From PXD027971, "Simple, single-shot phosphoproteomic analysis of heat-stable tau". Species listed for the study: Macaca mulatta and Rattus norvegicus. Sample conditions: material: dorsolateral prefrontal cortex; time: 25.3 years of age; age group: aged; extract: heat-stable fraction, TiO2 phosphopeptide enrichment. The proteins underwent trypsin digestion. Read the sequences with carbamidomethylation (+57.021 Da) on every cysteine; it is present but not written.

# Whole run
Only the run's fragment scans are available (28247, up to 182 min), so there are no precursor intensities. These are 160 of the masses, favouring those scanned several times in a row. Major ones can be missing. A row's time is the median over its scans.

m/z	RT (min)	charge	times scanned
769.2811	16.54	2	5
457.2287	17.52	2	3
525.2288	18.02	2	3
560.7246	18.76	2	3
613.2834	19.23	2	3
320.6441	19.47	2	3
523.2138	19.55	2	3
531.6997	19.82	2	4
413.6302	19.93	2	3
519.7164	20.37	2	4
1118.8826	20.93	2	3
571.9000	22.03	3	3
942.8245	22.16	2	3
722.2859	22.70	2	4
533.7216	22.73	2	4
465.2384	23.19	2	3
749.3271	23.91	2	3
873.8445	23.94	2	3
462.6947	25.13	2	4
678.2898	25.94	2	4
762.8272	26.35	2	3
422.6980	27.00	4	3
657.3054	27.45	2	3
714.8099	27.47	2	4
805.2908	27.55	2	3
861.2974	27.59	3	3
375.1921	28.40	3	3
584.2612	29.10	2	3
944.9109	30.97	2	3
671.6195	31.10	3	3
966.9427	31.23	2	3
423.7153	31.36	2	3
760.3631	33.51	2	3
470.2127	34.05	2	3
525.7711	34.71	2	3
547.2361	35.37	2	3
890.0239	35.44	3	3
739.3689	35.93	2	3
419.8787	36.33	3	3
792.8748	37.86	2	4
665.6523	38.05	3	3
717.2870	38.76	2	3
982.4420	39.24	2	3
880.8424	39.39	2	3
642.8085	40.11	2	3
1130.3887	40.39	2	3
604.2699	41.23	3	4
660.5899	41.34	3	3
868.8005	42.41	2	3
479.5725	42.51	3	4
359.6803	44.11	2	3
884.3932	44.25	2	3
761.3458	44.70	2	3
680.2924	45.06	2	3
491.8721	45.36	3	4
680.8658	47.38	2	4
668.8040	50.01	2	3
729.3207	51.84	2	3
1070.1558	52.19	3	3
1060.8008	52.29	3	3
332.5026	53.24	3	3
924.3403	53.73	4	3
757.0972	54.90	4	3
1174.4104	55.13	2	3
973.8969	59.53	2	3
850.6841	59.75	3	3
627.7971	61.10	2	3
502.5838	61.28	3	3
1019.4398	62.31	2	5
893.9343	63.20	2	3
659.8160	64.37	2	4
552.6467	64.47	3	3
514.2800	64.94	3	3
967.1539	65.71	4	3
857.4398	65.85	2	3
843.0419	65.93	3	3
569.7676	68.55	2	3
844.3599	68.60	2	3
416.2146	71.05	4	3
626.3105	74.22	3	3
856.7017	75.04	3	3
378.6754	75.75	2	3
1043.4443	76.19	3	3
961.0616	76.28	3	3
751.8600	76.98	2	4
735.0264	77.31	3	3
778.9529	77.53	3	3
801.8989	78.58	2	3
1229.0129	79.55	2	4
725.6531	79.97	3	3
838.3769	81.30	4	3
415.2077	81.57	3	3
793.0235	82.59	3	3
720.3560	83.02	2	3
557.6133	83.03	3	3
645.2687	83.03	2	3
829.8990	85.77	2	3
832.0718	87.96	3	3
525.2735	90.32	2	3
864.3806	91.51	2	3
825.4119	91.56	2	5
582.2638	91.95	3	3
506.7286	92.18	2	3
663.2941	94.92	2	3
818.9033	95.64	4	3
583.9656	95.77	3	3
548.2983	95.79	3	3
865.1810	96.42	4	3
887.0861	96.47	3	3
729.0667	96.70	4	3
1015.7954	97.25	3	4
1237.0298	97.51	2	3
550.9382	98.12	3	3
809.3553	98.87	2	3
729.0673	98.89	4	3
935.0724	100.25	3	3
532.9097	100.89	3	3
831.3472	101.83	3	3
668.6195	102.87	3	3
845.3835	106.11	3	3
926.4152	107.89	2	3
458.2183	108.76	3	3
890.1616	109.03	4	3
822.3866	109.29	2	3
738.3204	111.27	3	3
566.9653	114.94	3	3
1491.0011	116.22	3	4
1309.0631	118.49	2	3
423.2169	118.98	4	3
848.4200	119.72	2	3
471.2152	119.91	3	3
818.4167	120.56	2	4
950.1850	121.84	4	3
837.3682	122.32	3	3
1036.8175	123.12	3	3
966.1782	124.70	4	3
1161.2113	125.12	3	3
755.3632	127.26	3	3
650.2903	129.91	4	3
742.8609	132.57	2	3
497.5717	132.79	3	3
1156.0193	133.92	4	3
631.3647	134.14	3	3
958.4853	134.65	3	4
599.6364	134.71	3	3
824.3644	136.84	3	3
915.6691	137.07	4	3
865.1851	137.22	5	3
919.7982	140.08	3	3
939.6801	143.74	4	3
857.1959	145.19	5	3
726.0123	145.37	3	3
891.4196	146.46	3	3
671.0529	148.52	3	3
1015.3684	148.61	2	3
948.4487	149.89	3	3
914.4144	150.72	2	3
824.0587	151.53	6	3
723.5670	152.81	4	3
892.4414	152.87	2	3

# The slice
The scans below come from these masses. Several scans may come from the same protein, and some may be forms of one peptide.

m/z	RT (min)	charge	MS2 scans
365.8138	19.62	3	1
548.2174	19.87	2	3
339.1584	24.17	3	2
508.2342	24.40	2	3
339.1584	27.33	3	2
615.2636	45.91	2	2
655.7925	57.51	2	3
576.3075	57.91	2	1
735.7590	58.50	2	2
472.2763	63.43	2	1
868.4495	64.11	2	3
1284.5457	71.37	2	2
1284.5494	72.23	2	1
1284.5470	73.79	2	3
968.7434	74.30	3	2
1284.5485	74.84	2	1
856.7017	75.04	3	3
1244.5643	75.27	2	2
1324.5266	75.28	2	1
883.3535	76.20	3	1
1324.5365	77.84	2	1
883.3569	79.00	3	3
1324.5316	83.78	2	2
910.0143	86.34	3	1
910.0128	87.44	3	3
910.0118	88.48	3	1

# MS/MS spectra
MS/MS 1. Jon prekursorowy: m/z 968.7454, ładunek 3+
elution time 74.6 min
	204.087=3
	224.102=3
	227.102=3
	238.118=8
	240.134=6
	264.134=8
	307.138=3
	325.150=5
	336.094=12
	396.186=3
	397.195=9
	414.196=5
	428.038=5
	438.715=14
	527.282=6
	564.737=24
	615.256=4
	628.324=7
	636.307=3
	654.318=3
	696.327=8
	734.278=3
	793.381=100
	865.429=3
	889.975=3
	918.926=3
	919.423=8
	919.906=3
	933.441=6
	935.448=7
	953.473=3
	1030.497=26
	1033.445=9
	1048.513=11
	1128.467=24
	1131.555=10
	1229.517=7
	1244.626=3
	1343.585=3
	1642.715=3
Proposed peptide: AGKS(ph)GTSTPTT(ph)PGSTAITPGT(ph)PPSYSSR
Confidence: very low
Competing matches: AGKSGT(ph)STPTT(ph)PGSTAITPGT(ph)PPSYSSR - very low; AGKS(ph)GTSTPTTPGS(ph)TAITPGT(ph)PPSYSSR - very low; AGKS(ph)GTST(ph)PTTPGSTAITPGT(ph)PPSYSSR - very low
Peak assignments under the best match: 793.381 (y7), 1030.497 (y10-H3PO4), 564.737 (y10++), 1128.467 (y10), 438.715 (y8-H3PO4++), 336.094 (internal-T(ph)PG), 397.195 (y7++), 696.327 (y6), 1229.517 (y11), 240.134 (b3-NH3), 933.441 (y9-H3PO4), 527.282 (internal-PGSTAI), 414.196 (internal-PGSTA), 615.256 (y11++), 919.906 (y18-H3PO4++), 1244.626 (y12-H3PO4)

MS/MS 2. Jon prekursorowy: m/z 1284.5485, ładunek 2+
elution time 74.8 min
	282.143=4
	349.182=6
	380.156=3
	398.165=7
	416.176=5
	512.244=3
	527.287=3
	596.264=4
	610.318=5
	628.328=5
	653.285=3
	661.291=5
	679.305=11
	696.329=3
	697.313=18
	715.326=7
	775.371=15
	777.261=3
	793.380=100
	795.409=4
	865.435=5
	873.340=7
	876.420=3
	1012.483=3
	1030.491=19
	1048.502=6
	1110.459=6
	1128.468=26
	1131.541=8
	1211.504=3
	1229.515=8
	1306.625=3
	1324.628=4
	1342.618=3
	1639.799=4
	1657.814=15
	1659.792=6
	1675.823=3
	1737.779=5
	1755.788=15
Proposed peptide: SGTST(ph)PTTPGSTAITPGT(ph)PPSYSSR
Confidence: very low
Competing matches: SGTS(ph)TPTTPGSTAITPGT(ph)PPSYSSR - very low; S(ph)GTSTPTTPGSTAITPGT(ph)PPSYSSR - very low; SGT(ph)STPTTPGSTAITPGT(ph)PPSYSSR - very low
Peak assignments under the best match: 793.380 (y7), 1128.468 (y10), 1030.491 (y10-H3PO4), 1657.814 (y17-H3PO4), 1755.788 (y17), 775.371 (y7-H2O), 679.305 (y6-NH3), 1229.515 (y11), 1131.541 (y11-H3PO4), 715.326 (b8-H3PO4), 1110.459 (y10-H2O), 349.182 (y3), 1737.779 (y17-H2O), 416.176 (b5-H3PO4), 282.143 (internal-PPS), 876.420 (y8-H3PO4), 696.329 (y6), 1211.504 (y11-H2O), 512.244 (y4)

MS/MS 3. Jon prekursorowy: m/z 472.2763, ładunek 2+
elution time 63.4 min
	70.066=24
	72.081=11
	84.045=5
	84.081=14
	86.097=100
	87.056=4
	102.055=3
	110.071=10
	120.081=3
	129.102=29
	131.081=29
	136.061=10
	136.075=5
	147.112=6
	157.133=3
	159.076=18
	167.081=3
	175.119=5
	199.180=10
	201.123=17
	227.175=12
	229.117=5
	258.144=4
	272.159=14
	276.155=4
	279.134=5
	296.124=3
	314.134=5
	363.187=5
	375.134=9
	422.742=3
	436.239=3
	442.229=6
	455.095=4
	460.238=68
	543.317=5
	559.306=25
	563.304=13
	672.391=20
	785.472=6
Proposed peptide: SAILVPSEK
Confidence: very high
Peak assignments: 86.097 (L/I immonium), 460.238 (y4), 129.102 (y1-H2O), 131.081 (a2), 559.306 (y5), 70.066 (P immonium), 672.391 (y6), 159.076 (b2), 84.081 (K-NH3 immonium), 272.159 (b3), 227.175 (internal-IL), 72.081 (V immonium), 199.180 (internal-IL-CO), 442.229 (y4-H2O), 785.472 (y7), 147.112 (y1), 363.187 (y3), 314.134 (internal-PSE), 84.045 (E-H2O immonium), 276.155 (y2), 258.144 (y2-H2O), 102.055 (E immonium), 296.124 (internal-PSE-H2O)

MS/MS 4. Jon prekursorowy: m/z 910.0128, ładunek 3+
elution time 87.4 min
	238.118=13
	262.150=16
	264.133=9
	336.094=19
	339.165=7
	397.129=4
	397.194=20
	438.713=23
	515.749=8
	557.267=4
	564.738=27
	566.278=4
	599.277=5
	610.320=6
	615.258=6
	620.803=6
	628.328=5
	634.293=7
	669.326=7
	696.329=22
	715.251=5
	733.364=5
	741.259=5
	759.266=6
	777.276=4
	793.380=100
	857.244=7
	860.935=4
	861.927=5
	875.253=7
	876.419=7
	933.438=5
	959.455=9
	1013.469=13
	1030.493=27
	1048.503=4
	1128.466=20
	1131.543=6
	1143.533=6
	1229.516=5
Proposed peptide: S(ph)GTS(ph)TPTT(ph)PGSTAITPGT(ph)PPSYSSR
Confidence: very low
Competing matches: S(ph)GTS(ph)T(ph)PTTPGSTAITPGT(ph)PPSYSSR - very low; SGT(ph)S(ph)TPTT(ph)PGSTAITPGT(ph)PPSYSSR - very low; S(ph)GT(ph)STPTT(ph)PGSTAITPGT(ph)PPSYSSR - very low
Peak assignments under the best match: 793.380 (y7), 564.738 (y10++), 1030.493 (y10-H3PO4), 438.713 (y8-H3PO4++), 696.329 (y6), 397.194 (y7++), 1128.466 (y10), 336.094 (internal-T(ph)PG), 262.150 (y2), 515.749 (y10-H3PO4++), 875.253 (b8-H3PO4), 876.419 (y8-H3PO4), 1131.543 (y11-H3PO4), 615.258 (y11++), 933.438 (y9-H3PO4), 1229.516 (y11), 599.277 (y5), 566.278 (y11-H3PO4++)

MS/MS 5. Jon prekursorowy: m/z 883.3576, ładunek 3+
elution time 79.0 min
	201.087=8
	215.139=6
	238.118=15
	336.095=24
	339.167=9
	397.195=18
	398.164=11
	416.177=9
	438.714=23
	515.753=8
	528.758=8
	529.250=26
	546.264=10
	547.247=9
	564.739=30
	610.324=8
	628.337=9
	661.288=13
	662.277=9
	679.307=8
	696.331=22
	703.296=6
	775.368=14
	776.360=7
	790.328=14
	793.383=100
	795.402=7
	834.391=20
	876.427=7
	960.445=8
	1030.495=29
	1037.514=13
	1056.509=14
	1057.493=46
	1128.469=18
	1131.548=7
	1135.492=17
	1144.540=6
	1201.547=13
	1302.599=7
Proposed peptide: SGTS(ph)TPTT(ph)PGSTAITPGT(ph)PPSYSSR
Confidence: very low
Competing matches: SGTST(ph)PT(ph)TPGSTAITPGT(ph)PPSYSSR - very low; S(ph)GTSTPT(ph)TPGSTAITPGT(ph)PPSYSSR - very low; SGTS(ph)TPTTPGS(ph)TAITPGT(ph)PPSYSSR - very low
Peak assignments under the best match: 793.383 (y7), 564.739 (y10++), 1030.495 (y10-H3PO4), 336.095 (internal-T(ph)PG), 438.714 (y8-H3PO4++), 696.331 (y6), 397.195 (y7++), 1128.469 (y10), 775.368 (y7-H2O), 416.177 (b5-H3PO4), 515.753 (y10-H3PO4++), 679.307 (y6-NH3), 776.360 (y7-NH3), 1131.548 (y11-H3PO4), 876.427 (y8-H3PO4), 215.139 (internal-IT)

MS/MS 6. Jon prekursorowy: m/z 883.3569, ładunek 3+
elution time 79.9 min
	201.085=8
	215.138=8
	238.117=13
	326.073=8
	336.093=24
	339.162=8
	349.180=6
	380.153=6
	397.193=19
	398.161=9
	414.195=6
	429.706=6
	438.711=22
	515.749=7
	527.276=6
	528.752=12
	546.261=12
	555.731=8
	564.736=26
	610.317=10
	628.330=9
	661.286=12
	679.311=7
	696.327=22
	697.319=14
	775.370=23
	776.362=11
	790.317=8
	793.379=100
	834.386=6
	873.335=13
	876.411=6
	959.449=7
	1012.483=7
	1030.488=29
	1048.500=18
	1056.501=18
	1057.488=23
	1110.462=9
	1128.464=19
Proposed peptide: S(ph)GTSTPTT(ph)PGSTAITPGT(ph)PPSYSSR
Confidence: very low
Competing matches: S(ph)GTST(ph)PTTPGSTAITPGT(ph)PPSYSSR - very low; S(ph)GTS(ph)TPTTPGSTAITPGT(ph)PPSYSSR - very low; S(ph)GTSTPTTPGS(ph)TAITPGT(ph)PPSYSSR - very low
Peak assignments under the best match: 793.379 (y7), 1030.488 (y10-H3PO4), 564.736 (y10++), 336.093 (internal-T(ph)PG), 775.370 (y7-H2O), 696.327 (y6), 438.711 (y8-H3PO4++), 1128.464 (y10), 397.193 (y7++), 1110.462 (y10-H2O), 555.731 (y10-H2O++), 326.073 (b3), 215.138 (internal-IT), 515.749 (y10-H3PO4++), 349.180 (y3), 527.276 (internal-PGSTAI), 876.411 (y8-H3PO4), 414.195 (internal-PGSTA)

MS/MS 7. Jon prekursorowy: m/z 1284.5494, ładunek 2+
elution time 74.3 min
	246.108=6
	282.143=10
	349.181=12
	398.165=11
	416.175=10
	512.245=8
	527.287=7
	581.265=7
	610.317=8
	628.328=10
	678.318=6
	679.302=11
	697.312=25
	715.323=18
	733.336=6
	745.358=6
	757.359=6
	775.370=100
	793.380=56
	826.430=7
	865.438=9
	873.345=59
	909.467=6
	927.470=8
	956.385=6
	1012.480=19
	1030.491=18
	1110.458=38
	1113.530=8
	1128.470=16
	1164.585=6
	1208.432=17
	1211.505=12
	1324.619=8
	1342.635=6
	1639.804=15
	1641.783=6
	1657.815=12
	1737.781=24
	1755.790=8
Proposed peptide: SGTSTPTTPGSTAIT(ph)PGTPPS(ph)YSSR
Confidence: low
Competing matches: SGTST(ph)PTTPGSTAITPGTPPS(ph)YSSR - very low; SGTSTPTT(ph)PGSTAITPGTPPS(ph)YSSR - very low
Peak assignments under the best match: 775.370 (y7-H3PO4), 873.345 (y7), 1110.458 (y10-H2O), 1737.781 (y17-H3PO4), 715.323 (b8-H2O), 1030.491 (y10-H3PO4), 1128.470 (y10), 349.181 (y3), 1211.505 (y11-H3PO4), 416.175 (b5-H2O), 512.245 (y4), 581.265 (y5-H3PO4), 733.336 (b8), 1342.635 (b15-H3PO4), 678.318 (y6-H3PO4), 956.385 (y8-H2O), 246.108 (b3)

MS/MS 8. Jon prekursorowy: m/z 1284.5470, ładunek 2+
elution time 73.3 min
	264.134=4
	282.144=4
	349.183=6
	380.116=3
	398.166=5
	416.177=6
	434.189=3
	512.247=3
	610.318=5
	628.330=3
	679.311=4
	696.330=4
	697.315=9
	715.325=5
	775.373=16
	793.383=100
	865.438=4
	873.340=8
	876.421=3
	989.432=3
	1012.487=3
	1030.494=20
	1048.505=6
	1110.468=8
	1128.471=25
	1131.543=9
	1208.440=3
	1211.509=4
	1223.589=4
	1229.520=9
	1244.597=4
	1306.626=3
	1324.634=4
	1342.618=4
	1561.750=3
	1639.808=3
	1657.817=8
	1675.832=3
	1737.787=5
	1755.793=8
Proposed peptide: SGTSTPTT(ph)PGSTAITPGT(ph)PPSYSSR
Confidence: low
Competing matches: SGTSTPT(ph)TPGSTAITPGT(ph)PPSYSSR - very low; SGTST(ph)PTTPGSTAITPGT(ph)PPSYSSR - very low; SGTS(ph)TPTTPGSTAITPGT(ph)PPSYSSR - very low
Peak assignments under the best match: 793.383 (y7), 1128.471 (y10), 1030.494 (y10-H3PO4), 775.373 (y7-H2O), 1229.520 (y11), 1131.543 (y11-H3PO4), 1657.817 (y17-H3PO4), 1110.468 (y10-H2O), 1755.793 (y17), 349.183 (y3), 416.177 (b5-H2O), 715.325 (b8-H3PO4), 1737.787 (y17-H2O), 679.311 (y6-NH3), 282.144 (internal-PPS), 696.330 (y6), 1211.509 (y11-H2O), 264.134 (internal-PPS-H2O), 512.247 (y4), 434.189 (b5), 876.421 (y8-H3PO4)

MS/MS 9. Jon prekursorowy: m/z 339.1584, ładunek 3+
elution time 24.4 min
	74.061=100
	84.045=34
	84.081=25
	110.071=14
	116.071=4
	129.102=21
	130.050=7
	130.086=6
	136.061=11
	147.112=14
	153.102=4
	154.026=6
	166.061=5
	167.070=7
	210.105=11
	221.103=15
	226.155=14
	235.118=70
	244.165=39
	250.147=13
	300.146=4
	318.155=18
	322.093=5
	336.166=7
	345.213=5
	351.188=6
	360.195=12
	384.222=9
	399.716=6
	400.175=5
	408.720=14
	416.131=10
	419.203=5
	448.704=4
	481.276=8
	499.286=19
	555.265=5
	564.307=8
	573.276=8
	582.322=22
Proposed peptide: TPHT(ph)PGTPK
Confidence: high
Peak assignments: 74.061 (y1++), 235.118 (internal-PH), 244.165 (y2), 84.081 (K-NH3 immonium), 582.322 (y6-H3PO4), 129.102 (y1-H2O), 499.286 (y5), 318.155 (b3-H2O), 110.071 (H immonium), 226.155 (y2-H2O), 147.112 (y1), 408.720 (y8-H3PO4++), 250.147 (y5++), 360.195 (y7-H3PO4++), 210.105 (b4-H3PO4++), 416.131 (internal-PHT(ph)), 384.222 (y4-H2O), 573.276 (b6-H3PO4), 481.276 (y5-H2O), 336.166 (b3), 130.086 (y1-NH3), 345.213 (y3), 419.203 (b4-H3PO4), 400.175 (y7-H2O++), 448.704 (y8-H2O++)

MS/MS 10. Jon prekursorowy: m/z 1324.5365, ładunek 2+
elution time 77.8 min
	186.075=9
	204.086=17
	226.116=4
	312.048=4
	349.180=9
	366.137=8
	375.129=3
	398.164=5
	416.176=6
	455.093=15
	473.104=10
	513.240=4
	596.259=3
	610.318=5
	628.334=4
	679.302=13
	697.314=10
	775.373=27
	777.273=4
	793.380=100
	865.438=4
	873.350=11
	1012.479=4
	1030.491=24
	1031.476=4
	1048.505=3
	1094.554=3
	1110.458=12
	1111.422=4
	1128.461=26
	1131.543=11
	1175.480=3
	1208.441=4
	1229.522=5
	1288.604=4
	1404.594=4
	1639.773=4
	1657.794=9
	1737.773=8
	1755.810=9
Proposed peptide: S(ph)GTSTPTT(ph)PGSTAITPGT(ph)PPSYSSR
Confidence: very low
Competing matches: SGT(ph)STPTT(ph)PGSTAITPGT(ph)PPSYSSR - very low; S(ph)GTSTPTTPGS(ph)TAITPGT(ph)PPSYSSR - very low; S(ph)GTSTPT(ph)TPGSTAITPGT(ph)PPSYSSR - very low
Peak assignments under the best match: 793.380 (y7), 775.373 (y7-H2O), 1128.461 (y10), 1030.491 (y10-H3PO4), 679.302 (y6-NH3), 1110.458 (y10-H2O), 1131.543 (y11-H3PO4), 1657.794 (y17-H3PO4), 1755.810 (y17), 349.180 (y3), 1737.773 (y17-H2O), 416.176 (b5-H3PO4), 1229.522 (y11), 513.240 (b6-H3PO4)

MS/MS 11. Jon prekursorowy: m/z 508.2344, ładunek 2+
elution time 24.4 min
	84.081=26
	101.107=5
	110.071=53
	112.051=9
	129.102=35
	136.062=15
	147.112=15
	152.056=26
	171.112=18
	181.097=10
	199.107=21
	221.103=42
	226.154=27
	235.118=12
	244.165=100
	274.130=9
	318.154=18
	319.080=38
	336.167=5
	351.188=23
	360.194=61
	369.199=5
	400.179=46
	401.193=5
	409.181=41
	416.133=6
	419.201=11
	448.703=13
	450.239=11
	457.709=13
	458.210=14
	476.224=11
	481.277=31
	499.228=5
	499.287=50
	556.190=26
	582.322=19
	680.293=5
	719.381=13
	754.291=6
Same neutral mass as scan 9, in a different charge state and at about the same time. Recurring here: scan 9's b3, y1, y2 and y5.
Proposed peptide: TPHT(ph)PGTPK
Confidence: very high
Peak assignments: 244.165 (y2), 360.194 (y7-H3PO4++), 110.071 (H immonium), 499.287 (y5), 400.179 (y7-H2O++), 409.181 (y7++), 319.080 (internal-HT(ph)), 129.102 (y1-H2O), 481.277 (y5-H2O), 226.154 (y2-H2O), 84.081 (K-NH3 immonium), 199.107 (b2), 582.322 (y6-H3PO4), 171.112 (a2), 318.154 (b3-H2O), 147.112 (y1), 458.210 (y8++ 13C), 448.703 (y8-H2O++), 719.381 (y7-H3PO4), 457.709 (y8++), 235.118 (internal-PH), 419.201 (b4-H3PO4), 181.097 (b2-H2O), 416.133 (internal-PHT(ph)), 754.291 (b7-H2O), 101.107 (K immonium), 499.228 (precursor-H2O++), 680.293 (y6), 336.167 (b3)

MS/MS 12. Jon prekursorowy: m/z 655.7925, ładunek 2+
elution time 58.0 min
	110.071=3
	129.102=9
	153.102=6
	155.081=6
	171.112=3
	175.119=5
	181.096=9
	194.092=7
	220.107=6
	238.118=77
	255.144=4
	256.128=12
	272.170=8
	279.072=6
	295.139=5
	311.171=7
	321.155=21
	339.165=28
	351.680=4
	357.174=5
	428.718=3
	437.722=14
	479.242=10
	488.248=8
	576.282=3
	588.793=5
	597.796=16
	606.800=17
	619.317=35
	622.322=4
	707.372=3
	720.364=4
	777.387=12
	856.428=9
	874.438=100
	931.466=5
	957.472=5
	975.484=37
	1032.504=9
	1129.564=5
Proposed peptide: T(ph)PGTPGTPSYPR
Confidence: very high
Peak assignments: 874.438 (y8), 238.118 (b3-H3PO4), 975.484 (y9), 619.317 (y5), 339.165 (b4-H3PO4), 606.800 (precursor-H3PO4++), 437.722 (y8++), 777.387 (y7), 256.128 (internal-PGT), 479.242 (y9-H2O++), 181.096 (b2-H3PO4), 856.428 (y8-H2O), 1032.504 (y10), 488.248 (y9++), 272.170 (y2), 155.081 (internal-PG), 279.072 (b2), 1129.564 (y11), 957.472 (y9-H2O), 357.174 (internal-TPGT), 175.119 (y1), 351.680 (y6-H2O++), 720.364 (y6), 255.144 (y2-NH3), 428.718 (y8-H2O++)

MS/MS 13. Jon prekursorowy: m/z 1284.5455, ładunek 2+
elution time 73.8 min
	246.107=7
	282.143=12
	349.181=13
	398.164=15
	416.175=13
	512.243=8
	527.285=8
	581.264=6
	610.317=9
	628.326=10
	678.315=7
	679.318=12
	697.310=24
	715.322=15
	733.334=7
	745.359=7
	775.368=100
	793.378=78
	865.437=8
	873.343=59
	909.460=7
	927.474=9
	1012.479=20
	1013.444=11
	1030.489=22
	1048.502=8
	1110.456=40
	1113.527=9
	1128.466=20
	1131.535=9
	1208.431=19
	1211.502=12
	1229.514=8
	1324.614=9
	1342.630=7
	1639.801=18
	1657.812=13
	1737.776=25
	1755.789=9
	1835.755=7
Proposed peptide: SGTST(ph)PTTPGSTAITPGTPPS(ph)YSSR
Confidence: very low
Competing matches: SGTSTPTTPGS(ph)TAITPGTPPS(ph)YSSR - very low; SGTS(ph)TPTTPGSTAITPGTPPS(ph)YSSR - very low; SGTSTPTTPGST(ph)AITPGTPPS(ph)YSSR - very low
Peak assignments under the best match: 775.368 (y7-H3PO4), 873.343 (y7), 1110.456 (y10-H2O), 1737.776 (y17-H2O), 1030.489 (y10-H3PO4), 1128.466 (y10), 715.322 (b8-H3PO4), 349.181 (y3), 416.175 (b5-H3PO4), 1657.812 (y17-H3PO4), 1211.502 (y11-H2O), 1755.789 (y17), 1131.535 (y11-H3PO4), 512.243 (y4), 1229.514 (y11), 678.315 (y6-H3PO4), 246.107 (b3), 1342.630 (b15-H3PO4), 581.264 (y5-H3PO4)

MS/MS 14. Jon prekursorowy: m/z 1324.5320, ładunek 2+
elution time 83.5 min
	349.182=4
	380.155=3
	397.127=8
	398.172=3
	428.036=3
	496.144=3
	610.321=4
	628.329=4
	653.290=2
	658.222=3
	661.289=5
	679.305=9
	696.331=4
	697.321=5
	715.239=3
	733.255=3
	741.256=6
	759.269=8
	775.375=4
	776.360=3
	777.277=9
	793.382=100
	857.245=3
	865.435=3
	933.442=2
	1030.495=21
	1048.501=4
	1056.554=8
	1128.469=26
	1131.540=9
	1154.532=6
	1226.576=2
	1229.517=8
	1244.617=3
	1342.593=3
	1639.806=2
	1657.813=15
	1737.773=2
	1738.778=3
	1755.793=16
Proposed peptide: SGTS(ph)T(ph)PTTPGSTAITPGT(ph)PPSYSSR
Confidence: very low
Competing matches: S(ph)GTST(ph)PTTPGSTAITPGT(ph)PPSYSSR - very low; SGT(ph)ST(ph)PTTPGSTAITPGT(ph)PPSYSSR - very low; S(ph)GTS(ph)TPTTPGSTAITPGT(ph)PPSYSSR - very low
Peak assignments under the best match: 793.382 (y7), 1128.469 (y10), 1030.495 (y10-H3PO4), 1755.793 (y17), 1657.813 (y17-H3PO4), 1131.540 (y11-H3PO4), 679.305 (y6-NH3), 1229.517 (y11), 775.375 (y7-H2O), 349.182 (y3), 696.331 (y6), 776.360 (y7-NH3), 1738.778 (y17-NH3), 496.144 (b5-H3PO4), 1244.617 (y12-H3PO4), 1342.593 (y12), 933.442 (y9-H3PO4), 1737.773 (y17-H2O)

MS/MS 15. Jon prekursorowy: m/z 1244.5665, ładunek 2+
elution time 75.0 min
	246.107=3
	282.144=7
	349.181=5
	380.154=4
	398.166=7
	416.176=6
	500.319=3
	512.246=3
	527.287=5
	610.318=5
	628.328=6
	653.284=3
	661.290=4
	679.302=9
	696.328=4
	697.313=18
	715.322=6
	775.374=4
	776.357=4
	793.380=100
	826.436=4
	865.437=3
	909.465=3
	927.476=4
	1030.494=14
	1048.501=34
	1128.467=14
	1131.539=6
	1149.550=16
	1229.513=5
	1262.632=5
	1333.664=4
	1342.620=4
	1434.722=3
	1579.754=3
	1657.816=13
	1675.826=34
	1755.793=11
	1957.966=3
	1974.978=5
Proposed peptide: SGTST(ph)PTTPGSTAITPGTPPSYSSR
Confidence: low
Competing matches: SGTS(ph)TPTTPGSTAITPGTPPSYSSR - very low; SGTSTPTTPGS(ph)TAITPGTPPSYSSR - very low; SGTSTPTT(ph)PGSTAITPGTPPSYSSR - very low
Peak assignments under the best match: 793.380 (y7), 1048.501 (y10), 1675.826 (y17), 1149.550 (y11), 1030.494 (y10-H2O), 1657.816 (y17-H2O), 679.302 (y6-NH3), 282.144 (internal-PPS), 715.322 (b8-H3PO4), 1131.539 (y11-H2O), 416.176 (b5-H3PO4), 1262.632 (y12), 349.181 (y3), 1974.978 (y20), 696.328 (y6), 776.357 (y7-NH3), 1333.664 (y13), 775.374 (y7-H2O), 246.107 (b3), 512.246 (y4), 1434.722 (y14)

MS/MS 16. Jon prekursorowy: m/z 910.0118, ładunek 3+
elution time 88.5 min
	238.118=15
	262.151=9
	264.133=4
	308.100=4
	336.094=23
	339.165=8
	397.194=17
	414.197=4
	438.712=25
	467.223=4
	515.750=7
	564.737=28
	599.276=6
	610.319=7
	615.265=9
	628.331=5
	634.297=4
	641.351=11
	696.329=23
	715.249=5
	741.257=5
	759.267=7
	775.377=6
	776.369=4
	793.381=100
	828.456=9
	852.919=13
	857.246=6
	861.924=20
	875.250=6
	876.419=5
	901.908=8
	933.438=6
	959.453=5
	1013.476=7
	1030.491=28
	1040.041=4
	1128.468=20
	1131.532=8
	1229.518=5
Proposed peptide: SGTS(ph)T(ph)PTT(ph)PGSTAITPGT(ph)PPSYSSR
Confidence: very low
Competing matches: S(ph)GTST(ph)PTT(ph)PGSTAITPGT(ph)PPSYSSR - very low; S(ph)GTS(ph)TPTT(ph)PGSTAITPGT(ph)PPSYSSR - very low; SGTS(ph)T(ph)PT(ph)TPGSTAITPGT(ph)PPSYSSR - very low
Peak assignments under the best match: 793.381 (y7), 564.737 (y10++), 1030.491 (y10-H3PO4), 438.712 (y8-H3PO4++), 336.094 (internal-T(ph)PG), 696.329 (y6), 1128.468 (y10), 397.194 (y7++), 615.265 (y11++), 262.151 (y2), 1131.532 (y11-H3PO4), 515.750 (y10-H3PO4++), 933.438 (y9-H3PO4), 599.276 (y5), 775.377 (y7-H2O), 875.250 (b8-H3PO4), 876.419 (y8-H3PO4), 1229.518 (y11), 467.223 (y9-H3PO4++), 414.197 (internal-PGSTA)

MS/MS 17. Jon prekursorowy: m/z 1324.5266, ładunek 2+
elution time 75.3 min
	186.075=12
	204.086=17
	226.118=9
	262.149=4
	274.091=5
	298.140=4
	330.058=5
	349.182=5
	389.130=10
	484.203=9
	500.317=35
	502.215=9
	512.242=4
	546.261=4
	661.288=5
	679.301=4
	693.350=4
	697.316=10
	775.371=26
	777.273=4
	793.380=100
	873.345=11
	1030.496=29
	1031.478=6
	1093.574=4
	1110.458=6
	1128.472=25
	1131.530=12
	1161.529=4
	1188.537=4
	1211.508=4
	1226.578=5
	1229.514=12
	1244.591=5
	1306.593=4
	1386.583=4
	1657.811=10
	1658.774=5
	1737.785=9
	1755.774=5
Proposed peptide: SGTS(ph)T(ph)PTTPGSTAITPGTPPS(ph)YSSR
Confidence: very low
Competing matches: SGTST(ph)PTT(ph)PGSTAITPGT(ph)PPSYSSR - very low; SGTS(ph)T(ph)PTTPGSTAITPGT(ph)PPSYSSR - very low; S(ph)GTST(ph)PTTPGSTAITPGT(ph)PPSYSSR - very low
Peak assignments under the best match: 1030.496 (y10-H3PO4), 775.371 (y7-H3PO4), 1128.472 (y10), 1229.514 (y11), 1131.530 (y11-H3PO4), 873.345 (y7), 1657.811 (y17-H3PO4), 1737.785 (y17-H2O), 1110.458 (y10-H2O), 1755.774 (y17), 349.182 (y3), 1211.508 (y11-H2O), 262.149 (y2), 512.242 (y4)

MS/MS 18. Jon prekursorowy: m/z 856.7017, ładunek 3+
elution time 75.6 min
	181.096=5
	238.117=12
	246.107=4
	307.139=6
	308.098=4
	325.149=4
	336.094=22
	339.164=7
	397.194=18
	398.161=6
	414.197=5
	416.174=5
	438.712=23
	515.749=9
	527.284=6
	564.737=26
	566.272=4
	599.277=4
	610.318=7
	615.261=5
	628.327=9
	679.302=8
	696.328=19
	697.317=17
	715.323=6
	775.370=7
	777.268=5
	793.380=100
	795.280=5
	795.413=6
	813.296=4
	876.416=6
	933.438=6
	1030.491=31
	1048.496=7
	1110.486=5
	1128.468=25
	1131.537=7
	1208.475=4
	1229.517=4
Proposed peptide: SGTST(ph)PTTPGSTAITPGT(ph)PPSYSSR
Confidence: low
Competing matches: SGTS(ph)TPTTPGSTAITPGT(ph)PPSYSSR - very low; SGTSTPTT(ph)PGSTAITPGT(ph)PPSYSSR - very low
Peak assignments under the best match: 793.380 (y7), 1030.491 (y10-H3PO4), 564.737 (y10++), 1128.468 (y10), 438.712 (y8-H3PO4++), 336.094 (internal-PGT(ph)), 696.328 (y6), 397.194 (y7++), 515.749 (y10-H3PO4++), 679.302 (y6-NH3), 1131.537 (y11-H3PO4), 775.370 (y7-H2O), 715.323 (b8-H3PO4), 527.284 (internal-PGSTAI), 876.416 (y8-H3PO4), 933.438 (y9-H3PO4), 615.261 (y11++), 414.197 (internal-PGSTA), 416.174 (b5-H3PO4), 1229.517 (y11), 813.296 (b8), 1208.475 (b13-H2O), 599.277 (y5), 246.107 (b3), 566.272 (y11-H3PO4++)

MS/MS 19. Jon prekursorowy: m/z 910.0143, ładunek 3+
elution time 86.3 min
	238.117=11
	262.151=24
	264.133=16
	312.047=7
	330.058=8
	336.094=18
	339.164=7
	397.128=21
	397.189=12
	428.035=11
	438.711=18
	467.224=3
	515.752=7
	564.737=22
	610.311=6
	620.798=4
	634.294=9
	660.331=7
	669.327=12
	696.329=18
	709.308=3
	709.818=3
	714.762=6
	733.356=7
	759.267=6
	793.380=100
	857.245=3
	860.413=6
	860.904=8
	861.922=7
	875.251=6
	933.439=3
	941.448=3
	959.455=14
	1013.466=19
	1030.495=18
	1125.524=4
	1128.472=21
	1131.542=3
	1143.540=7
Proposed peptide: S(ph)GTS(ph)TPTT(ph)PGSTAITPGT(ph)PPSYSSR
Confidence: very low
Competing matches: S(ph)GTS(ph)T(ph)PTTPGSTAITPGT(ph)PPSYSSR - very low; SGT(ph)S(ph)TPTT(ph)PGSTAITPGT(ph)PPSYSSR - very low; S(ph)GT(ph)STPTT(ph)PGSTAITPGT(ph)PPSYSSR - very low
Peak assignments under the best match: 793.380 (y7), 262.151 (y2), 564.737 (y10++), 1128.472 (y10), 438.711 (y8-H3PO4++), 336.094 (internal-T(ph)PG), 1030.495 (y10-H3PO4), 696.329 (y6), 397.189 (y7++), 515.752 (y10-H3PO4++), 875.251 (b8-H3PO4), 933.439 (y9-H3PO4), 1131.542 (y11-H3PO4), 467.224 (y9-H3PO4++)

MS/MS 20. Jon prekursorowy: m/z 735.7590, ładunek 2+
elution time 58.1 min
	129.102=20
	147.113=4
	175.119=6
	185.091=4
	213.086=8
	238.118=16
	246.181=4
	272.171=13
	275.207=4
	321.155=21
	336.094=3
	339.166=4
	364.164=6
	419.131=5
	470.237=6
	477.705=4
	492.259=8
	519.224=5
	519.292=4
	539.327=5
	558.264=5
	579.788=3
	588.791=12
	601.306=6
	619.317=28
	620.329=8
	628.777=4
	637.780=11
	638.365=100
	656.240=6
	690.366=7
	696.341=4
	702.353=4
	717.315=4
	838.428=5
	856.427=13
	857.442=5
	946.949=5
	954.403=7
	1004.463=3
Against scan 12, this peptide measures about 159.93 Da heavier. Recurring here: scan 12's y1, y2 and y5.
Proposed peptide: T(ph)PGT(ph)PGT(ph)PSYPR
Confidence: high
Peak assignments: 619.317 (y5), 238.118 (b3-H3PO4), 856.427 (y8-H3PO4), 272.171 (y2), 954.403 (y8), 601.306 (y5-H2O), 175.119 (y1), 419.131 (b4-H3PO4), 519.224 (y9-H3PO4++), 702.353 (y6-H3PO4), 477.705 (y8++), 336.094 (b3)

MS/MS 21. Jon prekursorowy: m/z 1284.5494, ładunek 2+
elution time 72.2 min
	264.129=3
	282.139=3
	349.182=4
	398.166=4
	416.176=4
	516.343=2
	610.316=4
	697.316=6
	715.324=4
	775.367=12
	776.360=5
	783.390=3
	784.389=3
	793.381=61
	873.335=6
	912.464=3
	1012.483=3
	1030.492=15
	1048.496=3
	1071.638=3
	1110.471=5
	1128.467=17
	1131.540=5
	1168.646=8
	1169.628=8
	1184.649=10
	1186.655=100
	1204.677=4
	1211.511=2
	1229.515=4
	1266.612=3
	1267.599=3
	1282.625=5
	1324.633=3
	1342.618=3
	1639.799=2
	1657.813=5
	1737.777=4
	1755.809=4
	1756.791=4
Proposed peptide: SGTST(ph)PTTPGSTAITPGT(ph)PPSYSSR
Confidence: very low
Competing matches: S(ph)GTSTPTTPGSTAITPGT(ph)PPSYSSR - very low; SGTS(ph)TPTTPGSTAITPGT(ph)PPSYSSR - very low; SGT(ph)STPTTPGSTAITPGT(ph)PPSYSSR - very low
Peak assignments under the best match: 793.381 (y7), 1128.467 (y10), 1030.492 (y10-H3PO4), 775.367 (y7-H2O), 1657.813 (y17-H3PO4), 1131.540 (y11-H3PO4), 776.360 (y7-NH3), 1229.515 (y11), 1737.777 (y17-H2O), 416.176 (b5-H3PO4), 715.324 (b8-H3PO4), 349.182 (y3), 1211.511 (y11-H2O)

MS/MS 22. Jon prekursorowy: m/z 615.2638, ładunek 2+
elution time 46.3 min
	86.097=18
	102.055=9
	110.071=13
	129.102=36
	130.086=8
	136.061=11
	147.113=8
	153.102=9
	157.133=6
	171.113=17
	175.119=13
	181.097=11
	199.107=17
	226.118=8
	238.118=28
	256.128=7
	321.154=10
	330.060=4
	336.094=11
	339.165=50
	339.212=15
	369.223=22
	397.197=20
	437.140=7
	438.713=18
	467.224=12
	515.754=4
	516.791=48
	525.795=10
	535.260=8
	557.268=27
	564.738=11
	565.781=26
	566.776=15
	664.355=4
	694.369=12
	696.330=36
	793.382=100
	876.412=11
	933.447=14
Proposed peptide: TPGT(ph)PPSYSSR
Confidence: very high
Peak assignments: 793.382 (y7), 339.165 (b4-H3PO4), 696.330 (y6), 238.118 (b3-H2O), 397.197 (y7++), 438.713 (y8-H3PO4++), 171.113 (a2), 199.107 (b2), 933.447 (y9-H3PO4), 175.119 (y1), 467.224 (y9-H3PO4++), 336.094 (internal-PGT(ph)), 181.097 (b2-H2O), 564.738 (y10++), 876.412 (y8-H3PO4), 256.128 (b3), 437.140 (b4), 515.754 (y10-H3PO4++)

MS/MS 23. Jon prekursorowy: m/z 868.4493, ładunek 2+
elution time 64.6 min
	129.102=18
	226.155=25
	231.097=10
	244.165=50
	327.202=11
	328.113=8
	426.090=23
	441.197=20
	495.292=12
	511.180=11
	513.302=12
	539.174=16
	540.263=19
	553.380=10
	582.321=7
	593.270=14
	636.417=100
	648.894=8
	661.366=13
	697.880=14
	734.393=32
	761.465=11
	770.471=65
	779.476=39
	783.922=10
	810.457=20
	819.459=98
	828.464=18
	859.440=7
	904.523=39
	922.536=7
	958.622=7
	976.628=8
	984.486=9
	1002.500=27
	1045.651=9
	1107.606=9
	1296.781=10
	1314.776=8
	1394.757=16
Proposed peptide: VAIIRT(ph)PPKSPAT(ph)PK
Confidence: high
Peak assignments: 636.417 (b6-H3PO4), 819.459 (precursor-H3PO4++), 244.165 (y2), 904.523 (y9-H3PO4), 734.393 (b6), 1002.500 (y9), 226.155 (y2-H2O), 129.102 (y1-H2O), 1394.757 (b13-H3PO4), 697.880 (b13-H3PO4++), 593.270 (y5), 495.292 (y5-H3PO4), 327.202 (y3-H3PO4), 553.380 (b5), 1045.651 (b10-H3PO4), 984.486 (y9-H2O), 958.622 (b9-H3PO4), 582.321 (y6-H3PO4), 859.440 (precursor-H2O++)

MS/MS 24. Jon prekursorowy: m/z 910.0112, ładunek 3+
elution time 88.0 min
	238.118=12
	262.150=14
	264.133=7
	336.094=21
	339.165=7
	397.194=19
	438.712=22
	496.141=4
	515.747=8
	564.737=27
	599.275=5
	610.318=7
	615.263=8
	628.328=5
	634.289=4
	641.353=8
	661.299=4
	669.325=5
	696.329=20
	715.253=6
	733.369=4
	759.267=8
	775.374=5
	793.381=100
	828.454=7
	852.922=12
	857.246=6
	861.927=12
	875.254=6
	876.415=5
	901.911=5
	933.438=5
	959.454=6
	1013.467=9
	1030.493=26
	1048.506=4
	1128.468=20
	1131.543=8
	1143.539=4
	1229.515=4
Proposed peptide: SGTS(ph)T(ph)PTT(ph)PGSTAITPGT(ph)PPSYSSR
Confidence: very low
Competing matches: S(ph)GTST(ph)PTT(ph)PGSTAITPGT(ph)PPSYSSR - very low; S(ph)GTS(ph)TPTT(ph)PGSTAITPGT(ph)PPSYSSR - very low; SGTS(ph)T(ph)PT(ph)TPGSTAITPGT(ph)PPSYSSR - very low
Peak assignments under the best match: 793.381 (y7), 564.737 (y10++), 1030.493 (y10-H3PO4), 438.712 (y8-H3PO4++), 336.094 (internal-T(ph)PG), 696.329 (y6), 1128.468 (y10), 397.194 (y7++), 262.150 (y2), 515.747 (y10-H3PO4++), 615.263 (y11++), 1131.543 (y11-H3PO4), 875.254 (b8-H3PO4), 876.415 (y8-H3PO4), 933.438 (y9-H3PO4), 775.374 (y7-H2O), 599.275 (y5), 1229.515 (y11), 496.141 (b5-H3PO4)

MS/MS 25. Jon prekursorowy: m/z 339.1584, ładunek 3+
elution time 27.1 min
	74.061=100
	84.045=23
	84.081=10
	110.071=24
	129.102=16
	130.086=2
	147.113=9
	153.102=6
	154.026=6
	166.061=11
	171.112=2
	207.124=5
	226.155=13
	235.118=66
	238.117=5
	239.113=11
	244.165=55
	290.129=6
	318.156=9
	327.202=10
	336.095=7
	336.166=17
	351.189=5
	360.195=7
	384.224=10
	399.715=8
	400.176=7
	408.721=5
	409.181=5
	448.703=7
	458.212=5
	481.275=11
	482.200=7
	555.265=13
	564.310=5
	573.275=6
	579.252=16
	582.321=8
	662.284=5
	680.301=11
The same precursor as scan 9, but 3 min later. A modification may sit on another residue here, which would move the fragments between the two sites. Shared peaks include scan 9's b3, y1, y1++ and y2.
Proposed peptide: TPHTPGT(ph)PK
Confidence: very high
Peak assignments: 74.061 (y1++), 235.118 (internal-PH), 244.165 (y2), 110.071 (H immonium), 336.166 (b3), 129.102 (y1-H2O), 579.252 (y5), 226.155 (y2-H2O), 481.275 (y5-H3PO4), 239.113 (internal-HT), 680.301 (y6), 84.081 (K-NH3 immonium), 384.224 (y4-H3PO4), 327.202 (y3-H3PO4), 147.113 (y1), 318.156 (b3-H2O), 582.321 (y6-H3PO4), 448.703 (y8-H2O++), 400.176 (y7-H2O++), 336.095 (internal-PGT(ph)), 482.200 (y4), 360.195 (y7-H3PO4++), 290.129 (y5++), 573.275 (b6-H2O), 662.284 (y6-H2O), 408.721 (y8-H3PO4++), 409.181 (y7++), 207.124 (internal-PH-CO), 171.112 (a2), 130.086 (y1-NH3)

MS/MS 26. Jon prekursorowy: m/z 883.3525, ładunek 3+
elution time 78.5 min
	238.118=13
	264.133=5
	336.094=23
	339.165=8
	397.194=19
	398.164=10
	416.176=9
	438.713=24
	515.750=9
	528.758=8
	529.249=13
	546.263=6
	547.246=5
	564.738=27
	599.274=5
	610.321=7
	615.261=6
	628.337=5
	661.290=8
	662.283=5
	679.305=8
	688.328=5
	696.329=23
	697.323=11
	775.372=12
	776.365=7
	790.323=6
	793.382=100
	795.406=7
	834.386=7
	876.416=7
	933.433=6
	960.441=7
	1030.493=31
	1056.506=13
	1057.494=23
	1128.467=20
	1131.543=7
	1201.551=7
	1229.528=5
Proposed peptide: SGTS(ph)TPTT(ph)PGSTAITPGT(ph)PPSYSSR
Confidence: very low
Competing matches: SGTST(ph)PT(ph)TPGSTAITPGT(ph)PPSYSSR - very low; SGTS(ph)TPTTPGS(ph)TAITPGT(ph)PPSYSSR - very low; SGTS(ph)TPT(ph)TPGSTAITPGT(ph)PPSYSSR - very low
Peak assignments under the best match: 793.382 (y7), 1030.493 (y10-H3PO4), 564.738 (y10++), 438.713 (y8-H3PO4++), 336.094 (internal-T(ph)PG), 696.329 (y6), 1128.467 (y10), 397.194 (y7++), 775.372 (y7-H2O), 416.176 (b5-H3PO4), 515.750 (y10-H3PO4++), 679.305 (y6-NH3), 876.416 (y8-H3PO4), 1131.543 (y11-H3PO4), 615.261 (y11++), 933.433 (y9-H3PO4), 599.274 (y5)

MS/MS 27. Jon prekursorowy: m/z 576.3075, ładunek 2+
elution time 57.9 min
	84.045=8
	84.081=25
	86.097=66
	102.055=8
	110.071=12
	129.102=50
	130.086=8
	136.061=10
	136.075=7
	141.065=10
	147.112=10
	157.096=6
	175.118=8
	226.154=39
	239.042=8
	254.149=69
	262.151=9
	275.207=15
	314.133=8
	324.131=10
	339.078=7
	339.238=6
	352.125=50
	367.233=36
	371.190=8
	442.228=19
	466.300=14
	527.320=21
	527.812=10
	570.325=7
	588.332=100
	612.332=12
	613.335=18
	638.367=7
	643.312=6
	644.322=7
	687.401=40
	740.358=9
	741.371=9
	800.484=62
Proposed peptide: S(ph)AILVPSEKK
Confidence: very high
Peak assignments: 588.332 (y5), 254.149 (b3-H3PO4), 86.097 (L/I immonium), 800.484 (y7), 129.102 (y1-H2O), 352.125 (b3), 687.401 (y6), 367.233 (b4-H3PO4), 84.081 (K-NH3 immonium), 527.320 (precursor-H3PO4++), 442.228 (internal-PSEK), 275.207 (y2), 466.300 (b5-H3PO4), 324.131 (a3), 141.065 (b2-H3PO4), 147.112 (y1), 84.045 (E-H2O immonium), 102.055 (E immonium), 314.133 (internal-PSE), 239.042 (b2), 130.086 (y1-NH3), 570.325 (y5-H2O)

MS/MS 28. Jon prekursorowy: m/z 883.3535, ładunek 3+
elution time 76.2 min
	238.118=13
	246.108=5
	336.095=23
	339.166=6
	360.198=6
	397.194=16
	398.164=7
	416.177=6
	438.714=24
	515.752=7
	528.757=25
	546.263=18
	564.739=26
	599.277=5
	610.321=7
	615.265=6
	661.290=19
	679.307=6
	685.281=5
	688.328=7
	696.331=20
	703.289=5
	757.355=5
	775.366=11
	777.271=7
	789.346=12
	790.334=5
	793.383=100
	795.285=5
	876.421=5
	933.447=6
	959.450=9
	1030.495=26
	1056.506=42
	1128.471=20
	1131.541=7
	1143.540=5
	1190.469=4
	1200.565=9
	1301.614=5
Proposed peptide: SGTST(ph)PTT(ph)PGSTAITPGT(ph)PPSYSSR
Confidence: very low
Competing matches: SGTS(ph)TPTT(ph)PGSTAITPGT(ph)PPSYSSR - very low; SGTST(ph)PT(ph)TPGSTAITPGT(ph)PPSYSSR - very low; SGTST(ph)PTTPGS(ph)TAITPGT(ph)PPSYSSR - very low
Peak assignments under the best match: 793.383 (y7), 1030.495 (y10-H3PO4), 564.739 (y10++), 438.714 (y8-H3PO4++), 336.095 (internal-T(ph)PG), 696.331 (y6), 1128.471 (y10), 397.194 (y7++), 775.366 (y7-H2O), 515.752 (y10-H3PO4++), 1131.541 (y11-H3PO4), 615.265 (y11++), 933.447 (y9-H3PO4), 416.177 (b5-H3PO4), 679.307 (y6-NH3), 876.421 (y8-H3PO4), 599.277 (y5), 246.108 (b3), 795.285 (b8-H3PO4)

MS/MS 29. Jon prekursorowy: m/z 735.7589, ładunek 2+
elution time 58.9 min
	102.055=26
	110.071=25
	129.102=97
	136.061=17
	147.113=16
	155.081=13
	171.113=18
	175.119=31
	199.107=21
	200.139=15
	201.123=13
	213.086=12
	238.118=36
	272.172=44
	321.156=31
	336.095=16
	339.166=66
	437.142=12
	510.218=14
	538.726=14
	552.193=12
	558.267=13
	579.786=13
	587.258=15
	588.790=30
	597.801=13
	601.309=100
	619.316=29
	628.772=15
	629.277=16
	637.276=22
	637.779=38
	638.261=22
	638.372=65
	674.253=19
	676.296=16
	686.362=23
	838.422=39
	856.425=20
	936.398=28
Proposed peptide: TPGT(ph)PGT(ph)PS(ph)YPR
Confidence: low
Competing matches: T(ph)PGTPGT(ph)PS(ph)YPR - very low
Peak assignments under the best match: 601.309 (y5-H3PO4), 339.166 (b4-H3PO4), 272.172 (y2), 238.118 (b3-H2O), 175.119 (y1), 936.398 (y8-H3PO4), 199.107 (b2), 674.253 (b7-H3PO4), 171.113 (a2), 336.095 (internal-PGT(ph)), 437.142 (b4)

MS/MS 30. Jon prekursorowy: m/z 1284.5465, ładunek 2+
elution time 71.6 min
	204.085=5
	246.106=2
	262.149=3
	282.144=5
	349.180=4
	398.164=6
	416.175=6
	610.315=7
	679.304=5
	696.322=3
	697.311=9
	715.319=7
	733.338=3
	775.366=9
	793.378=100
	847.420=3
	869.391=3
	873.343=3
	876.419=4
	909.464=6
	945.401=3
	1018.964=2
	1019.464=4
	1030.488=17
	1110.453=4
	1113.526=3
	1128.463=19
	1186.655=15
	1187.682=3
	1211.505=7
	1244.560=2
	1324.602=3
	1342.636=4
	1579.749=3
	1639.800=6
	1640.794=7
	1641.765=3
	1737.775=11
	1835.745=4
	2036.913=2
Proposed peptide: SGTSTPTTPGSTAIT(ph)PGT(ph)PPSYSSR
Confidence: moderate
Peak assignments: 793.378 (y7), 1128.463 (y10), 1030.488 (y10-H3PO4), 1737.775 (y17-H3PO4), 775.366 (y7-H2O), 715.319 (b8-H2O), 1211.505 (y11-H3PO4), 416.175 (b5-H2O), 282.144 (internal-PPS), 679.304 (y6-NH3), 1342.636 (b15-H3PO4), 349.180 (y3), 1019.464 (y20-H3PO4++ 13C), 1835.745 (y17), 1110.453 (y10-H2O), 876.419 (y8-H3PO4), 733.338 (b8), 696.322 (y6), 869.391 (b10-H2O), 262.149 (y2), 2036.913 (y20-H3PO4), 246.106 (b3), 1018.964 (y20-H3PO4++)

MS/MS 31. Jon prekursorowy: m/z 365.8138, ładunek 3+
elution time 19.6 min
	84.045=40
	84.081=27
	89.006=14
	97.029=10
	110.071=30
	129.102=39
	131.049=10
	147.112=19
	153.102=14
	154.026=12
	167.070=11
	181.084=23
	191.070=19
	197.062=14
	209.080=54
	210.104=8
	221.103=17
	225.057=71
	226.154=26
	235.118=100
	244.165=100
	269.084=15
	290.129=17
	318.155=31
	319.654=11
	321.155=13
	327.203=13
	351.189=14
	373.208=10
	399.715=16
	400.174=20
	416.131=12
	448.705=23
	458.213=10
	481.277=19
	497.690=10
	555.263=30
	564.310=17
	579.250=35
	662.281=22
Against scan 11, this peptide measures about 79.97 Da heavier. Recurring here: scan 11's y1 and y2. Shifted by that mass, divided by the ion's charge: scan 11's y5 to 579.250, y8++ to 497.690.
Proposed peptide: TPHT(ph)PGT(ph)PK
Confidence: high
Competing matches: T(ph)PHTPGT(ph)PK - very low
Peak assignments under the best match: 244.165 (y2), 129.102 (y1-H2O), 579.250 (y5), 318.155 (b3-H2O), 110.071 (H immonium), 84.081 (K-NH3 immonium), 226.154 (y2-H2O), 448.705 (y8-H3PO4++), 662.281 (y6-H3PO4), 400.174 (y7-H3PO4++), 481.277 (y5-H3PO4), 147.112 (y1), 290.129 (y5++), 327.203 (y3-H3PO4), 416.131 (internal-PHT(ph)), 497.690 (y8++), 210.104 (b4-H3PO4++)

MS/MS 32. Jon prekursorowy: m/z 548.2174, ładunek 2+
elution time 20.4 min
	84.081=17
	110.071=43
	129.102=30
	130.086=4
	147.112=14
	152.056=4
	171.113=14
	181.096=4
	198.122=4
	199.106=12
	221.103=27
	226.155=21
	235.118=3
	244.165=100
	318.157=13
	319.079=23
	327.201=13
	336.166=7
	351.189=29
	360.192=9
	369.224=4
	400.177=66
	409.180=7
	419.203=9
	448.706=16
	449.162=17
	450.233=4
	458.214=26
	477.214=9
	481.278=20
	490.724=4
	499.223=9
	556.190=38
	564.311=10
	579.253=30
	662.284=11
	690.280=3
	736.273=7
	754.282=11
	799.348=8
The same neutral mass as scan 31, at another charge. Recurring here: that scan's y1, y2 and y5.
Proposed peptide: TPHT(ph)PGT(ph)PK
Confidence: very high
Peak assignments: 244.165 (y2), 400.177 (y7-H3PO4++), 110.071 (H immonium), 129.102 (y1-H2O), 579.253 (y5), 319.079 (internal-HT(ph)), 226.155 (y2-H2O), 481.278 (y5-H3PO4), 449.162 (y7++), 84.081 (K-NH3 immonium), 448.706 (y8-H3PO4++), 147.112 (y1), 171.113 (a2), 318.157 (b3-H2O), 327.201 (y3-H3PO4), 199.106 (b2), 662.284 (y6-H3PO4), 754.282 (b7-H3PO4), 419.203 (b4-H3PO4), 499.223 (precursor-H3PO4++), 799.348 (y7-H3PO4), 336.166 (b3), 181.096 (b2-H2O), 130.086 (y1-NH3), 235.118 (internal-PH)

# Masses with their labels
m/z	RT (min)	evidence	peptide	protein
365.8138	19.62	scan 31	TPHT(ph)PGT(ph)PK (site uncertain)	Microtubule-associated protein (G7N8T0)
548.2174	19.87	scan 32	TPHT(ph)PGT(ph)PK	Microtubule-associated protein (G7N8T0)
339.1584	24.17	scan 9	TPHT(ph)PGTPK	Microtubule-associated protein (G7N8T0)
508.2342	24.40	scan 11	TPHT(ph)PGTPK	Microtubule-associated protein (G7N8T0)
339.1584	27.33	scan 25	TPHTPGT(ph)PK	Microtubule-associated protein (G7N8T0)
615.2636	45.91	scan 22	TPGT(ph)PPSYSSR	Microtubule-associated protein (G7N8T0)
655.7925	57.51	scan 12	T(ph)PGTPGTPSYPR	Microtubule-associated protein (G7N8T0)
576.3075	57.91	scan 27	S(ph)AILVPSEKK	Microtubule-associated protein (G7N8T0)
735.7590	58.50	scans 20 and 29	T(ph)PGT(ph)PGT(ph)PSYPR	Microtubule-associated protein (G7N8T0)
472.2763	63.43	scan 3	SAILVPSEK	Microtubule-associated protein (G7N8T0)
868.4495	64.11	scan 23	VAIIRT(ph)PPKSPAT(ph)PK	Microtubule-associated protein (G7N8T0)
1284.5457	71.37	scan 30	SGTSTPTTPGSTAIT(ph)PGT(ph)PPSYSSR (uncertain)	Microtubule-associated protein (G7N8T0), if the peptide is right
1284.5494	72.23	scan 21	SGTST(ph)PTTPGSTAITPGT(ph)PPSYSSR (only a guess)	Microtubule-associated protein (G7N8T0), if the peptide is right
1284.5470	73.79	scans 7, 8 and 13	SGTSTPTTPGSTAIT(ph)PGTPPS(ph)YSSR (uncertain)	Microtubule-associated protein (G7N8T0), if the peptide is right
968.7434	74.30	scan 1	AGKS(ph)GTSTPTT(ph)PGSTAITPGT(ph)PPSYSSR (only a guess)	Microtubule-associated protein (G7N8T0), if the peptide is right
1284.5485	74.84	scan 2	SGTST(ph)PTTPGSTAITPGT(ph)PPSYSSR (only a guess)	Microtubule-associated protein (G7N8T0), if the peptide is right
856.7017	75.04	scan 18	SGTST(ph)PTTPGSTAITPGT(ph)PPSYSSR (only a guess)	Microtubule-associated protein (G7N8T0), if the peptide is right
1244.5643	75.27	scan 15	SGTST(ph)PTTPGSTAITPGTPPSYSSR (site uncertain)	Microtubule-associated protein (G7N8T0)
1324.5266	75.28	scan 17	SGTS(ph)T(ph)PTTPGSTAITPGTPPS(ph)YSSR (only a guess)	Microtubule-associated protein (G7N8T0), if the peptide is right
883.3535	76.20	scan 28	SGTST(ph)PTT(ph)PGSTAITPGT(ph)PPSYSSR (only a guess)	Microtubule-associated protein (G7N8T0), if the peptide is right
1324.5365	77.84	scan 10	S(ph)GTSTPTT(ph)PGSTAITPGT(ph)PPSYSSR (only a guess)	Microtubule-associated protein (G7N8T0), if the peptide is right
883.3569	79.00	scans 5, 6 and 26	SGTS(ph)TPTT(ph)PGSTAITPGT(ph)PPSYSSR (only a guess)	Microtubule-associated protein (G7N8T0), if the peptide is right
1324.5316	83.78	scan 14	SGTS(ph)T(ph)PTTPGSTAITPGT(ph)PPSYSSR (only a guess)	Microtubule-associated protein (G7N8T0), if the peptide is right
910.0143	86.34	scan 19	S(ph)GTS(ph)TPTT(ph)PGSTAITPGT(ph)PPSYSSR (only a guess)	Microtubule-associated protein (G7N8T0), if the peptide is right
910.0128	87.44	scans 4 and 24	SGTS(ph)T(ph)PTT(ph)PGSTAITPGT(ph)PPSYSSR (only a guess)	Microtubule-associated protein (G7N8T0), if the peptide is right
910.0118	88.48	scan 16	SGTS(ph)T(ph)PTT(ph)PGSTAITPGT(ph)PPSYSSR (only a guess)	Microtubule-associated protein (G7N8T0), if the peptide is right

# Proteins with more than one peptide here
- Scans 3, 9, 11, 12, 15, 20, 22, 23, 25, 27, 31 and 32: 7 peptides of Microtubule-associated protein (EGK_04746, G7N8T0). These scans cover residues 1588-1658 of its 1827 residues. Scans 1, 2, 4, 5, 6, 7, 8, 10, 13, 14, 16, 17, 18, 19, 21, 24, 26, 28, 29 and 30 may belong here too.